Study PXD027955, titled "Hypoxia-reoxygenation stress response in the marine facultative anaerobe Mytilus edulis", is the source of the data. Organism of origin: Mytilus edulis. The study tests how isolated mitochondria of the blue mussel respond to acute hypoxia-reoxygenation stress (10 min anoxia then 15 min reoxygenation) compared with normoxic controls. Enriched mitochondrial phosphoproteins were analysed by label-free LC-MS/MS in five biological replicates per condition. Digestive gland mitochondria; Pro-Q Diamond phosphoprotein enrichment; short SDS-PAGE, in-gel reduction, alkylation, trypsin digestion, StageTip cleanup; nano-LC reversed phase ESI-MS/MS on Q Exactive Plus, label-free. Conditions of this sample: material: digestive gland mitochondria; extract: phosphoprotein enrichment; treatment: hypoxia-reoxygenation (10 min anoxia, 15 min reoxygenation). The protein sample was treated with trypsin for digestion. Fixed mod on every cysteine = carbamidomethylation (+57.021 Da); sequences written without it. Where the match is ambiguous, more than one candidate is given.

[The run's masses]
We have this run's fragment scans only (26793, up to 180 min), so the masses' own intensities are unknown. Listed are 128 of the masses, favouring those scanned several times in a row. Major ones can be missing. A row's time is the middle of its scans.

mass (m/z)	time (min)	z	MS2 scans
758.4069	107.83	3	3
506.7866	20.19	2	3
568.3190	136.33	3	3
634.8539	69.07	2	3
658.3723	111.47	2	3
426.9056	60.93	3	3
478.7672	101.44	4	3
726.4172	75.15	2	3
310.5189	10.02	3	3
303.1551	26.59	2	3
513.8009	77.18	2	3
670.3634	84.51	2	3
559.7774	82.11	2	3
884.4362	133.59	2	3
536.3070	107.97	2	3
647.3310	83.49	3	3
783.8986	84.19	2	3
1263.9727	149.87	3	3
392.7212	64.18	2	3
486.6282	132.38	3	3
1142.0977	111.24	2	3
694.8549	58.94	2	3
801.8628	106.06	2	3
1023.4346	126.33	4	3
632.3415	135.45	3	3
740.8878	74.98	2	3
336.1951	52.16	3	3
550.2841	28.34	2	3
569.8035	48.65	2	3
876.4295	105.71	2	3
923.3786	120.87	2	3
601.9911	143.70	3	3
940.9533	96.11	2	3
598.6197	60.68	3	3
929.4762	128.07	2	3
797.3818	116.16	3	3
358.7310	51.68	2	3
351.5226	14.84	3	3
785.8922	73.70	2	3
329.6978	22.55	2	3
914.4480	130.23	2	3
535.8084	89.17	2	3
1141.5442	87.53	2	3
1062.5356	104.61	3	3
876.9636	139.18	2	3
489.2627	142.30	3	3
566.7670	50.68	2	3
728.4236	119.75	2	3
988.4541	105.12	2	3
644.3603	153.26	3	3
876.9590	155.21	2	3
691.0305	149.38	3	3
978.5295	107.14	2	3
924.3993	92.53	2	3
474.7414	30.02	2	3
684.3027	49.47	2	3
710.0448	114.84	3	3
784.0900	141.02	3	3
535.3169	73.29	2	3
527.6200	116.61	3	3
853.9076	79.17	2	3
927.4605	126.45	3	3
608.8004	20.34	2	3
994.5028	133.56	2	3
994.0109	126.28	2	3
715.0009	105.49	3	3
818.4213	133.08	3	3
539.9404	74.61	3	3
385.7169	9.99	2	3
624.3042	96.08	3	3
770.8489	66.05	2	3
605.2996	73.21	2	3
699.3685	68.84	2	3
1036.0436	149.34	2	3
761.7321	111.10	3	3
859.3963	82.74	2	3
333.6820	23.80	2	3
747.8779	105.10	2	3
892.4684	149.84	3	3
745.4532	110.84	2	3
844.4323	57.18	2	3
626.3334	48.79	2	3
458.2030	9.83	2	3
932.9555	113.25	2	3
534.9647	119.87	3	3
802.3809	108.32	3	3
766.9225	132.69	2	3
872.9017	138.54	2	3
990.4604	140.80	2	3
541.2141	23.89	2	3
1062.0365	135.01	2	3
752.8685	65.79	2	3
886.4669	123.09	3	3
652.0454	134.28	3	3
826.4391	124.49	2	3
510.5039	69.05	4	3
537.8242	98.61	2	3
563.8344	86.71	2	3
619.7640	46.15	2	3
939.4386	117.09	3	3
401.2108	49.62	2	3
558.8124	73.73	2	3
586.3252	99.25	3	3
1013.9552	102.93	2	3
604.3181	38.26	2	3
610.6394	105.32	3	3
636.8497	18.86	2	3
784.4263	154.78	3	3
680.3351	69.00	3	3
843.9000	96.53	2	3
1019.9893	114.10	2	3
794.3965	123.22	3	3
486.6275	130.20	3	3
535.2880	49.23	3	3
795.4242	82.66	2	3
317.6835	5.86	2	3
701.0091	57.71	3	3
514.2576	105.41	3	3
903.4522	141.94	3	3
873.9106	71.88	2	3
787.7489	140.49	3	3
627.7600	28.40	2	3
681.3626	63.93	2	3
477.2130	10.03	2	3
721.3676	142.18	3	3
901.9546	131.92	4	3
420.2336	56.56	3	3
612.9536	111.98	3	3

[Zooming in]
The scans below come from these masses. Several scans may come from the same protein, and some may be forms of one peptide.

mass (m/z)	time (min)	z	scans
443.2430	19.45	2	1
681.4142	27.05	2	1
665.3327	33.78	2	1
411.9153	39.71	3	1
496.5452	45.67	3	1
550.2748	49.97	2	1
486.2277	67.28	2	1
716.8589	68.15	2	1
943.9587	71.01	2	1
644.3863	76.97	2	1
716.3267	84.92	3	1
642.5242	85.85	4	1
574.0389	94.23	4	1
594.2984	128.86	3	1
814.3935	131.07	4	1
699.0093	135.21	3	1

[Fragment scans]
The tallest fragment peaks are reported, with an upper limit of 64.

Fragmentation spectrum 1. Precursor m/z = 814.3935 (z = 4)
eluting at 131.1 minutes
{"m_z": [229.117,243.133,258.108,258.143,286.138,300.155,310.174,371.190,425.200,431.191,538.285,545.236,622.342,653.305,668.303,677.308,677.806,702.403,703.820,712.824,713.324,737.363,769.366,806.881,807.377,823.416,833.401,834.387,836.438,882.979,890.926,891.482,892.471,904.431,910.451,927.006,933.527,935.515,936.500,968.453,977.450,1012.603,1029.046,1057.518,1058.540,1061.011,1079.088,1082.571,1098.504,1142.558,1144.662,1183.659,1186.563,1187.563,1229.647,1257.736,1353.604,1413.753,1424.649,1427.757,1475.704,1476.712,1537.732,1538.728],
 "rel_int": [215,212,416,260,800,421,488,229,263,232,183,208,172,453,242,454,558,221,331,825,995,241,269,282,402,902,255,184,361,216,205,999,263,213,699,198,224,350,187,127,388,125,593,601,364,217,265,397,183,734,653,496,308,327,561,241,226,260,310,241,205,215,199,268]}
Matches:
1. ESIGHYHETLGEALQGTELEFSGLDIDYK with an M+3 precursor | fairly confident
Protein: Transmembrane 9 superfamily member (MEDL_48624, A0A8S3TRA1)
Assignments:
internal GEA	258.108
internal SIG	258.143
internal GLD	286.138
internal LGE	300.155
y2	310.174
internal LGEA	371.190
y3	425.200
y4	538.285
y5	653.305
b12-H2O++	668.303
b12++	677.308
b12++ isotope	677.806
b13-H2O++	703.820
b13++	712.824
b13++ isotope	713.324
b14++	769.366
y7	823.416
b15++	833.401
y8	910.451
b18-NH3++	968.453
y9	1057.518
y10	1186.563
y10 isotope	1187.563
b12	1353.604
b13	1424.649
b14	1537.732
b14 isotope	1538.728

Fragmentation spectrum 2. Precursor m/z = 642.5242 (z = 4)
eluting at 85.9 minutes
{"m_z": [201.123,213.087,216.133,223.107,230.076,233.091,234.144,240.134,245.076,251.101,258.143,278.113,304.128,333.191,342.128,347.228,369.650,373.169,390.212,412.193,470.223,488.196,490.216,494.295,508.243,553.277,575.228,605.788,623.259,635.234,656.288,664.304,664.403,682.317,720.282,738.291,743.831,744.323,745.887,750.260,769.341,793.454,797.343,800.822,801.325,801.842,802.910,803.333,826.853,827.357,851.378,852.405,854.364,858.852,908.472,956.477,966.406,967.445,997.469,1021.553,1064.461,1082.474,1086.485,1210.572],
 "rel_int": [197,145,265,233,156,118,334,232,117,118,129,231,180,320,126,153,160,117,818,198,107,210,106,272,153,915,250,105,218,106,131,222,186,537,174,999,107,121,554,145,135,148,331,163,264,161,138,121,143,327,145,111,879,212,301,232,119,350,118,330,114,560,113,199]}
Matches:
1. YSKEDDLDDM[Oxidation]EKDLGDEYGWK | confident
Protein: Transmembrane 9 superfamily member (MEDL_48624, A0A8S3TRA1)
Assignments:
internal SK	216.133
a2	223.107
b2-H2O	233.091
internal KE-H2O	240.134
internal ED	245.076
b2	251.101
internal KE	258.143
y2	333.191
b6++	369.650
internal KED	373.169
y3	390.212
internal KEDD	488.196
b4	508.243
y4	553.277
y10++	605.788
b5	623.259
y5-H2O	664.304
y5	682.317
b6-H2O	720.282
b6	738.291
y12++	743.831
y6	797.343
b13++	800.822
b13++ isotope	801.325
y14-CH4SO++	826.853
b7	851.378
y7	854.364
y14++	858.852
b8	966.406
y8	967.445
y9-H2O	1064.461
y9	1082.474
y10	1210.572

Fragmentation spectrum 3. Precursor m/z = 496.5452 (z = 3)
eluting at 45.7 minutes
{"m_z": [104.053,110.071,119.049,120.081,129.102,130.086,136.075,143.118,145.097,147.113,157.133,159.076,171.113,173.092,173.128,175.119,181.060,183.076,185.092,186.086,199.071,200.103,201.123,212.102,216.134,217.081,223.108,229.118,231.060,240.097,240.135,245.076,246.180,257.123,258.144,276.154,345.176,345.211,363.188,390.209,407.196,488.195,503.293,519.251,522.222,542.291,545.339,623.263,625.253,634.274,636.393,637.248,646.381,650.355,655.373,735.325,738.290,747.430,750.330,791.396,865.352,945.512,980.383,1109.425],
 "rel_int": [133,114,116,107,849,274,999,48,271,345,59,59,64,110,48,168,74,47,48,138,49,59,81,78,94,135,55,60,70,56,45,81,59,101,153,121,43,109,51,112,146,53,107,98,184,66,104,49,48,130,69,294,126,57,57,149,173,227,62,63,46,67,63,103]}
Matches:
1. YSKEDDLDDMEK | confident
Protein: Transmembrane 9 superfamily member (MEDL_48624, A0A8S3TRA1)
Assignments:
immonium M	104.053
y1-H2O	129.102
y1-NH3	130.086
immonium Y	136.075
y1	147.113
a2	223.108
y2-H2O	258.144
y2	276.154
internal SKE	345.176
y3	407.196
internal KEDD	488.195
y4	522.222
b5	623.263
y5	637.248
b6	738.290
y6	750.330
y7	865.352
y8	980.383
y9	1109.425

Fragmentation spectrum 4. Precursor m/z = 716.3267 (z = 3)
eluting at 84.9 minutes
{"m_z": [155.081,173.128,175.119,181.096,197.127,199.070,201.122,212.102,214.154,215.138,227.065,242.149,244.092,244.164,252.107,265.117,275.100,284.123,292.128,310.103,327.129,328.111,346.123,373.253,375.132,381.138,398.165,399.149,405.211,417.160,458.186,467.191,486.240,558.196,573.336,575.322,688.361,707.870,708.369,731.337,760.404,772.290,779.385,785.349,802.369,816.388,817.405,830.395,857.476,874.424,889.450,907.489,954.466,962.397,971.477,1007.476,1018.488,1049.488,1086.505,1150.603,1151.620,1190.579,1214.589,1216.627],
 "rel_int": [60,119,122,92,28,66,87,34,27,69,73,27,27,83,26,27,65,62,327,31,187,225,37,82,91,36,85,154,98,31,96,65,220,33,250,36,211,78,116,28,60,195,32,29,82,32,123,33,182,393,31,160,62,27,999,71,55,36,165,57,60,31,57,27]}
Matches:
1. YQIPNDACVDPGEDAEVVR | confident
Protein: Guanine nucleotide-binding protein G(s) subunit alpha (MEDL_2858, A0A8S3PU17)
Assignments:
internal PG	155.081
y1	175.119
internal PN	212.102
internal QI-CO	214.154
internal QI	242.149
b2-NH3	275.100
internal PGE	284.123
b2	292.128
internal PND	327.129
y3	373.253
internal CVD	375.132
internal PNDA	398.165
internal DPGE	399.149
b3	405.211
y9++	486.240
internal PNDAC	558.196
y5	573.336
y6	688.361
b6	731.337
b7-NH3	785.349
b7	802.369
y7	817.405
y8	874.424
b8	962.397
y9	971.477
y10	1086.505

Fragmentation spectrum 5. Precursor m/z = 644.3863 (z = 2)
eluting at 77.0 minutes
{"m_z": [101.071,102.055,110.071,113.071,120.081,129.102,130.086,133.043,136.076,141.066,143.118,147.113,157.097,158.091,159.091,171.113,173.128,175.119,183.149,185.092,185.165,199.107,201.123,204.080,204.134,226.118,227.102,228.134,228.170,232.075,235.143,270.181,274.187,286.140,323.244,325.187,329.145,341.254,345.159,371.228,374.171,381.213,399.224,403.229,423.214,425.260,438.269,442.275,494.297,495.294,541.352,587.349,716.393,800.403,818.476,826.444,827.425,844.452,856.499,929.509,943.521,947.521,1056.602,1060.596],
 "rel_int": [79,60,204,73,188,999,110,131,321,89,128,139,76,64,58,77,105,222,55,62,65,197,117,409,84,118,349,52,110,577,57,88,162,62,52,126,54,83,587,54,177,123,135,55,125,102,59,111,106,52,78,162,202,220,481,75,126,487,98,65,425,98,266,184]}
Matches:
1. VKLEPGAVISFK | confident
Protein: Transmembrane 9 superfamily member (MEDL_48624, A0A8S3TRA1)
Assignments:
immonium E	102.055
immonium F	120.081
y1-H2O	129.102
y1-NH3	130.086
y1	147.113
b2	228.170
b3-H2O	323.244
b3	341.254
y3	381.213
y4	494.297
y8	818.476
y9-H2O	929.509
y9	947.521
y10	1060.596

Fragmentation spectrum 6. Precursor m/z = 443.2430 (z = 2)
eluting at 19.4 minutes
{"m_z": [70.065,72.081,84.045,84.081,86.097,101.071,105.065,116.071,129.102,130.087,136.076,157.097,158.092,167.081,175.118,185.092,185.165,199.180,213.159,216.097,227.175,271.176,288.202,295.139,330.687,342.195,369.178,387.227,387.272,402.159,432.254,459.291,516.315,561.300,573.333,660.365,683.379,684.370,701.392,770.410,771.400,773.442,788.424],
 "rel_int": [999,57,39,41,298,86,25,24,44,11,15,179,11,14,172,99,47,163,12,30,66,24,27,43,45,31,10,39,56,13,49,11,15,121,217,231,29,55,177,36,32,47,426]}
Matches:
1. PSQGEVIR | fairly confident
Assignments:
immonium P	70.065
immonium V	72.081
immonium E-H2O	84.045
immonium L/I	86.097
immonium Q	101.071
a2	157.097
y1-NH3	158.092
b2-H2O	167.081
y1	175.118
b2	185.092
internal VI-CO	185.165
internal VI	213.159
internal SQ	216.097
y2-NH3	271.176
y2	288.202
b3-H2O	295.139
y6-H2O++	342.195
y3	387.272
internal SQGE	402.159
y4	516.315
y5	573.333
y6-H2O	683.379
y6-NH3	684.370
y6	701.392
y7-H2O	770.410
y7-NH3	771.400
y7	788.424

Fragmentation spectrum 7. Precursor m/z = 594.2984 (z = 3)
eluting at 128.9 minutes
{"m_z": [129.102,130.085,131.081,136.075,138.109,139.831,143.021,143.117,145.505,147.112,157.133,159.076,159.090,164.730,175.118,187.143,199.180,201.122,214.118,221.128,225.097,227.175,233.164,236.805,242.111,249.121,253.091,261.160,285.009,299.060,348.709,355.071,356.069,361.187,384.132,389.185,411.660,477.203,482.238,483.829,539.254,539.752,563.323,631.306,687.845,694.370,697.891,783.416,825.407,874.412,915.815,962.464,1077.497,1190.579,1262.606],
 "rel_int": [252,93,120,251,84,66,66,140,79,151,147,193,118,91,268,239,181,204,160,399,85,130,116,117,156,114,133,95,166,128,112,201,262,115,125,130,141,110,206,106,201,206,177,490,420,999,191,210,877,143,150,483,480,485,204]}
Matches:
1. TGTFIALDHMMQFIR | confident
Protein: Protein-tyrosine-phosphatase (MEDL_45796, A0A8S3TI27)
Assignments:
a2	131.081
b2	159.076
y1	175.118
internal TF-CO	221.128
internal DH-CO	225.097
internal FI-CO	233.164
b3-H2O	242.111
internal TF	249.121
internal DH	253.091
internal FI	261.160
internal DHM	384.132
b4-H2O	389.185
y8++	539.254
y8++ isotope	539.752
y4	563.323
y10++	631.306
y11++	687.845
y5	694.370
y6	825.407
y7	962.464
y8	1077.497
y9	1190.579

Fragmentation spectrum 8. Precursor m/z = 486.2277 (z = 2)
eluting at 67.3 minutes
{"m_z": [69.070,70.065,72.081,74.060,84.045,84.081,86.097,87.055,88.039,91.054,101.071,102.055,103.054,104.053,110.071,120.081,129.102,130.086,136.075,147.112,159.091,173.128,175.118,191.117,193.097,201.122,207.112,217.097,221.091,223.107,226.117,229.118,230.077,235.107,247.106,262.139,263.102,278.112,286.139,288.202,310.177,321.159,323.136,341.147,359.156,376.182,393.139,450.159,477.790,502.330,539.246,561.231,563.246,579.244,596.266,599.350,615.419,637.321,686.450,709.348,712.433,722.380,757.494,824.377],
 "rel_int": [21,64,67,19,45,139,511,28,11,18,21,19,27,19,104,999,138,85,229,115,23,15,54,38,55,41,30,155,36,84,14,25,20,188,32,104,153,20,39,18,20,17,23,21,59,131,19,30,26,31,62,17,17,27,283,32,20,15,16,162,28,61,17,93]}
Matches:
1. FDIGYNDK | confident
Protein: Transmembrane 9 superfamily member (MEDL_48624, A0A8S3TRA1)
Assignments:
immonium K-NH3	84.081
immonium L/I	86.097
immonium N	87.055
immonium D	88.039
immonium F	120.081
y1-H2O	129.102
y1-NH3	130.086
immonium Y	136.075
y1	147.112
internal GY-CO	193.097
internal DI-CO	201.122
internal GY	221.091
internal DI	229.118
internal ND	230.077
a2	235.107
y2	262.139
b2	263.102
internal YN	278.112
internal DIG	286.139
y3-NH3	359.156
b3	376.182
internal YND	393.139
internal GYND	450.159
y4	539.246
y5-NH3	579.244
b5	596.266
y6	709.348
y7	824.377

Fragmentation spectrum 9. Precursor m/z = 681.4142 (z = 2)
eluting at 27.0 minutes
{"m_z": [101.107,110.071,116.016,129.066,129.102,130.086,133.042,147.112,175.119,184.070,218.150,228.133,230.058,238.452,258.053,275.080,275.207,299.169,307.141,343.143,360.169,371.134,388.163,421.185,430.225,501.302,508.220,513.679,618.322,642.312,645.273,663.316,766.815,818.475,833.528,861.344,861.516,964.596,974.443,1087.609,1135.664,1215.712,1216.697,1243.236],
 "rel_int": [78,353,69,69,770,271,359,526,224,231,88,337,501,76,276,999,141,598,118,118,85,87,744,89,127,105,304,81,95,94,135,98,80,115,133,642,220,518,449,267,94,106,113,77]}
Matches:
1. INAVPRPIPEKK | confident
Protein: Transmembrane 9 superfamily member (MEDL_48624, A0A8S3TRA1)
Assignments:
immonium K	101.107
y1-H2O	129.102
y1-NH3	130.086
y1	147.112
b2	228.133
y2	275.207
b3	299.169
y4	501.302
a8	833.528
b8	861.516
y8	964.596
b10	1087.609
b11	1215.712
Probably co-isolated: CNLLSEHSNCK [z=2] - b2 275.080, y2 307.141, b3 388.163, y3 421.185, y5 645.273, y7 861.344

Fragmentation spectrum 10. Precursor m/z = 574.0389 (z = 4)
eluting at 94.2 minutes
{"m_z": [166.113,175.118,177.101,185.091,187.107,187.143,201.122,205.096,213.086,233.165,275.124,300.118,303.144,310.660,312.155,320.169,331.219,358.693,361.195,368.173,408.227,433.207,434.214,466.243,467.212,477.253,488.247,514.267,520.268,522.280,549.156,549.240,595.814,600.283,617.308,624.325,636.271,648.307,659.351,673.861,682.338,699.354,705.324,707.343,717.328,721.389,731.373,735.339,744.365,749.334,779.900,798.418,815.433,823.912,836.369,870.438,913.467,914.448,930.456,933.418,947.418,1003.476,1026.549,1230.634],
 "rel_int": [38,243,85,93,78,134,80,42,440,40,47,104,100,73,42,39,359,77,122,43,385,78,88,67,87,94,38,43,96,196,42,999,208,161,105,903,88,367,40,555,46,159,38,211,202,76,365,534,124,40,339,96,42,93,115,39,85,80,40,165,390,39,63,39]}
Matches:
1. YRNDVSPDVGFLDVVGNDRR | confident
Protein: Golgi resident protein GCP60 (MEDL_14066, A0A8S3QX20)
Assignments:
y2++	166.113
y1	175.118
internal GF-CO	177.101
internal SP	185.091
internal VS	187.107
internal GF	205.096
internal PD	213.086
b4++	275.124
internal SPD	300.118
b2-NH3	303.144
internal PDV	312.155
b2	320.169
y2	331.219
y6++	358.693
b6++	368.173
y7++	408.227
internal GFLD	433.207
b3	434.214
y14+++	520.268
y9++	522.280
b4	549.240
y10++	595.814
y5-NH3	600.283
y5	617.308
y11++	624.325
b5	648.307
y12++	673.861
b12++	682.338
y6-NH3	699.354
a6	707.343
b6-H2O	717.328
y13++	731.373
b6	735.339
y14++	779.900
y7-NH3	798.418
y17++	930.456
b8	947.418

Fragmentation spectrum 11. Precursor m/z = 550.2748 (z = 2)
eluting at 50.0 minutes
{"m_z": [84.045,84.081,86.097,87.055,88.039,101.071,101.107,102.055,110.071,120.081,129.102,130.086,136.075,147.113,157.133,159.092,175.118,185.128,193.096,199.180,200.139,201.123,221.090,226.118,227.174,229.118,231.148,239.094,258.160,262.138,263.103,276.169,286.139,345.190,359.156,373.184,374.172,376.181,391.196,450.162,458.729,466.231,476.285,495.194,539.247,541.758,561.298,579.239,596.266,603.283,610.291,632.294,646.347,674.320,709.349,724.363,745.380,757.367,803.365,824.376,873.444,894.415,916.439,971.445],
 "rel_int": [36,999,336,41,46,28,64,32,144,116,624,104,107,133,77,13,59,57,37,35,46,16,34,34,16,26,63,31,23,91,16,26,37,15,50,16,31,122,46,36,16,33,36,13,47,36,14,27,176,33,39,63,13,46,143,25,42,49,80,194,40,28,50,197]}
Compared with scan 8, the neutral mass is about 128.09 Da heavier. The peaks in common include that scan's y1, y2, y4, y6 and y7. Moved by the same mass: that scan's b2 to 391.196 (b3 here), b5 to 724.363 (b6 here).
Matches:
1. KFDIGYNDK | confident
Protein: Transmembrane 9 superfamily member (MEDL_48624, A0A8S3TRA1)
Assignments:
immonium K-NH3	84.081
immonium L/I	86.097
immonium N	87.055
immonium D	88.039
a1	101.107
immonium F	120.081
y1-H2O	129.102
y1-NH3	130.086
immonium Y	136.075
y1	147.113
internal GY-CO	193.096
internal DI-CO	201.123
internal GY	221.090
internal DI	229.118
b2-H2O	258.160
y2	262.138
internal FD	263.103
b2	276.169
internal DIG	286.139
y3-NH3	359.156
b3-H2O	373.184
b3-NH3	374.172
y3	376.181
b3	391.196
internal GYND	450.162
y4	539.247
precursor-NH3++	541.758
b5	561.298
y5-NH3	579.239
y5	596.266
y6	709.349
b6	724.363
y7	824.376
y8	971.445

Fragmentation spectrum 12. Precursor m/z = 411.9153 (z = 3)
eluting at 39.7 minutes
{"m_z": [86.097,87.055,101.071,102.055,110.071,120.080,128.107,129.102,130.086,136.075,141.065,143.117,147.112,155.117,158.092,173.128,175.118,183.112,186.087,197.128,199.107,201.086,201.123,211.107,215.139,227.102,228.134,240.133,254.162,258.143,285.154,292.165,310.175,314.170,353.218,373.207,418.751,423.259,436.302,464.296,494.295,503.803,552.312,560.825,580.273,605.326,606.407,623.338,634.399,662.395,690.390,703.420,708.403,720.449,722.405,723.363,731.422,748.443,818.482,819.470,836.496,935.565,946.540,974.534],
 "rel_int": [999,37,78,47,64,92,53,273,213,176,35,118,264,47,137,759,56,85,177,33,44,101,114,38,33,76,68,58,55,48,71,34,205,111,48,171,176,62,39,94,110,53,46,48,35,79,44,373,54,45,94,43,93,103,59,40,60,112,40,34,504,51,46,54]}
Relative to scan 9, this peptide measures about 128.09 Da lighter. The peaks in common include scan 9's b2 and y1. Moved by the same mass: scan 9's y4 to 373.207 (y3 here), y8 to 836.496 (y7 here).
Matches:
1. INAVPRPIPEK | confident
Protein: Transmembrane 9 superfamily member (MEDL_48624, A0A8S3TRA1)
Assignments:
immonium L/I	86.097
immonium N	87.055
immonium E	102.055
y1-H2O	129.102
y1-NH3	130.086
y1	147.112
b2-NH3	211.107
b2	228.134
y2-H2O	258.143
internal NAV	285.154
y3	373.207
y7++	418.751
internal PRPI	464.296
y9++	503.803
y10-NH3++	552.312
y10++	560.825
internal PRPIPE	690.390
a7	720.449
b7-NH3	731.422
b7	748.443
y7-H2O	818.482
y7-NH3	819.470
y7	836.496
y8	935.565
Probably co-isolated: TVEALYK [z=2] - b2 201.123, y2 310.175, y3 423.259, y4 494.295, y5 623.338, y6 722.405

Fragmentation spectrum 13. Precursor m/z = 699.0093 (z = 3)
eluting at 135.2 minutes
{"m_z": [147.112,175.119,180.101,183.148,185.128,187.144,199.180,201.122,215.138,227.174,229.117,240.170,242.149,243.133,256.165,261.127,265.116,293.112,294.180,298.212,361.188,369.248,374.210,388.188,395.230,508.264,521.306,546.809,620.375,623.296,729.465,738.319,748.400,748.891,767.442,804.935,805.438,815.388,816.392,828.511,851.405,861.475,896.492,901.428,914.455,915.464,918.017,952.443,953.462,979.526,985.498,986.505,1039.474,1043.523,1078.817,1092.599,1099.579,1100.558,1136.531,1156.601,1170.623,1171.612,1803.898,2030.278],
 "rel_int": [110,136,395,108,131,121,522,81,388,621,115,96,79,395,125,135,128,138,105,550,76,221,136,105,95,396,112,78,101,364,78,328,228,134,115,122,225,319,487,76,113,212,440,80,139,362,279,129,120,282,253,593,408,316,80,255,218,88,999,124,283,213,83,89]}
Matches:
1. EYIASQGPIPSTIDDFWR | confident
Protein: Protein-tyrosine-phosphatase (MEDL_45796, A0A8S3TI27)
Assignments:
y1	175.119
a2	265.116
b2	293.112
b3-H2O	388.188
y3	508.264
y4	623.296
y5	738.319
y6	851.405
y7	952.443
y8	1039.474
y9	1136.531
Probably co-isolated: LLAIAVGTDFTFK [z=2] - y1 147.112, b2 227.174, y2 294.180, b3 298.212, y3 395.230, y7 815.388, y8 914.455, y9 985.498

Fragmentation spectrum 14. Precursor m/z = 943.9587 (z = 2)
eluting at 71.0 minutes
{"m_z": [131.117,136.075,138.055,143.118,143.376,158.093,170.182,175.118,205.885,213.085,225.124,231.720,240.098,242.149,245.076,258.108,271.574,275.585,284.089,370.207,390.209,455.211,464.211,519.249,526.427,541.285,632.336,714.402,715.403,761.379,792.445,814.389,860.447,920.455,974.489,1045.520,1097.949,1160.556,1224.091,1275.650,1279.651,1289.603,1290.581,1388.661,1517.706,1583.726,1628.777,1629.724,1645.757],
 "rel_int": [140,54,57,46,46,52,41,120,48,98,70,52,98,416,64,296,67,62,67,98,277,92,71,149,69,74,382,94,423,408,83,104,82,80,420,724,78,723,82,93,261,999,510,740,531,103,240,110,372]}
Matches:
1. LQQEVEDANVELESQR | confident
Protein: MYH9s (MEDL_12485, A0A8S3QQ76)
Assignments:
y1-NH3	158.093
y1	175.118
b2-NH3	225.124
internal QE-H2O	240.098
b2	242.149
internal ED	245.076
internal QE	258.108
b3	370.207
y3	390.209
y4	519.249
y5	632.336
y6	761.379
y14-H2O++	814.389
y7	860.447
y8	974.489
y9	1045.520
y10	1160.556
y11	1289.603
y12	1388.661
y13	1517.706
y14	1645.757

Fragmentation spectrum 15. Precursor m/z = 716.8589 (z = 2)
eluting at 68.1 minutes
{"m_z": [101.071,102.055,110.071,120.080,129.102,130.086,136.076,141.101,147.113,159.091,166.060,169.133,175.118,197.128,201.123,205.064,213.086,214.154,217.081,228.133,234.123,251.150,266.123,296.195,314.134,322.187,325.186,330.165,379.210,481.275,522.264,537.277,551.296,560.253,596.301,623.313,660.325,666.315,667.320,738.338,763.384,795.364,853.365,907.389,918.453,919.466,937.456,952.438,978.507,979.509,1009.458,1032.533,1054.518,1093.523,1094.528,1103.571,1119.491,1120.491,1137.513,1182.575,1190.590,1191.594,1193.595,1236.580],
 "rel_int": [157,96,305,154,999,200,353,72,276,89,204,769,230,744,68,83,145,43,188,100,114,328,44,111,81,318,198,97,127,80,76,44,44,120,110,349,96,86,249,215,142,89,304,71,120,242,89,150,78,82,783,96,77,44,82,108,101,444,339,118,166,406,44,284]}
Matches:
1. VPVQGVDDTAEFR | confident
Protein: MYH9s (MEDL_12485, A0A8S3QQ76)
Assignments:
immonium Q	101.071
immonium E	102.055
immonium F	120.080
a2	169.133
y1	175.118
b2	197.128
internal DT	217.081
internal VQ	228.133
b3	296.195
y2	322.187
internal PVQ	325.186
b5	481.275
y4	522.264
y10-H2O++	560.253
internal PVQGVD	596.301
y5	623.313
y12++	667.320
y6	738.338
y7	853.365
y8	952.438
y9	1009.458
y10-NH3	1120.491
y10	1137.513
y11	1236.580

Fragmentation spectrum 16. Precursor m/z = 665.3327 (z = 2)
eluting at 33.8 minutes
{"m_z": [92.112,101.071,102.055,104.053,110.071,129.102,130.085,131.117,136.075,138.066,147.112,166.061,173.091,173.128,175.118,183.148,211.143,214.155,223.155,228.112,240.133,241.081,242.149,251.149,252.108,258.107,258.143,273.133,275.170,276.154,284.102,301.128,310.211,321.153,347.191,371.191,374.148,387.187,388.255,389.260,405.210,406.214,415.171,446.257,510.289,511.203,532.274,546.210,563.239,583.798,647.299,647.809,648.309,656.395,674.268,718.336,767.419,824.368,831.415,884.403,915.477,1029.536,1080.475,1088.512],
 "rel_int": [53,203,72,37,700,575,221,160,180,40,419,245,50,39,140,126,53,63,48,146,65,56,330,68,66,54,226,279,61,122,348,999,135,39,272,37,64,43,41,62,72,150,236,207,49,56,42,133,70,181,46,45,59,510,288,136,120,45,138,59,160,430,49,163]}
Matches:
1. LQEQLADQQEK | confident
Protein: EDC4 (MEDL_20755, A0A8S3RCN5)
Assignments:
immonium Q	101.071
immonium E	102.055
y1-H2O	129.102
y1-NH3	130.085
y1	147.112
a2	214.155
b2	242.149
y2-H2O	258.143
y2	276.154
b3	371.191
y3-NH3	387.187
y4	532.274
y5	647.299
y6	718.336
y7	831.415
y9	1088.512

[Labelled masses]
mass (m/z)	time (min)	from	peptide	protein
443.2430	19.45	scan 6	PSQGEVIR	-
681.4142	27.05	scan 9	INAVPRPIPEKK	Transmembrane 9 superfamily member (A0A8S3TRA1)
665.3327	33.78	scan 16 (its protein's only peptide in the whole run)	LQEQLADQQEK	EDC4 (A0A8S3RCN5) (rests on one peptide)
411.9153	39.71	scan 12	INAVPRPIPEK	Transmembrane 9 superfamily member (A0A8S3TRA1)
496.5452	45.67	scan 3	YSKEDDLDDMEK	Transmembrane 9 superfamily member (A0A8S3TRA1)
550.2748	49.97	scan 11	KFDIGYNDK	Transmembrane 9 superfamily member (A0A8S3TRA1)
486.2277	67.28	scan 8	FDIGYNDK	Transmembrane 9 superfamily member (A0A8S3TRA1)
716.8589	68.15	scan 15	VPVQGVDDTAEFR	MYH9s (A0A8S3QQ76)
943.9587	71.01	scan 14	LQQEVEDANVELESQR	MYH9s (A0A8S3QQ76)
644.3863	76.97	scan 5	VKLEPGAVISFK	Transmembrane 9 superfamily member (A0A8S3TRA1)
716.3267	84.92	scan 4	YQIPNDACVDPGEDAEVVR	Guanine nucleotide-binding protein G(s) subunit alpha (A0A8S3PU17)
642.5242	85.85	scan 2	YSKEDDLDDM[Oxidation]EKDLGDEYGWK	Transmembrane 9 superfamily member (A0A8S3TRA1)
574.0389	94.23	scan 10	YRNDVSPDVGFLDVVGNDRR	Golgi resident protein GCP60 (A0A8S3QX20)
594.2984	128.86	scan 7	TGTFIALDHMMQFIR	Protein-tyrosine-phosphatase (A0A8S3TI27)
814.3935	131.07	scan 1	ESIGHYHETLGEALQGTELEFSGLDIDYK with an M+3 precursor	Transmembrane 9 superfamily member (A0A8S3TRA1)
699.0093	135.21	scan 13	EYIASQGPIPSTIDDFWR	Protein-tyrosine-phosphatase (A0A8S3TI27)

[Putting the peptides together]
- Scans 1, 2, 3, 5, 8, 9, 11 and 12: 8 peptides of Transmembrane 9 superfamily member (MEDL_48624, A0A8S3TRA1). These scans cover residues 64-92, 153-161, 174-185, 248-268 and 423-434 of its 582 residues.
- Scans 7 and 13: 2 peptides of Protein-tyrosine-phosphatase (MEDL_45796, A0A8S3TI27). These scans cover residues 507-524 and 768-782 of its 796 residues.
- Scans 14 and 15: 2 peptides of MYH9s (MEDL_12485, A0A8S3QQ76). These scans cover residues 337-349 and 1439-1454 of its 1944 residues.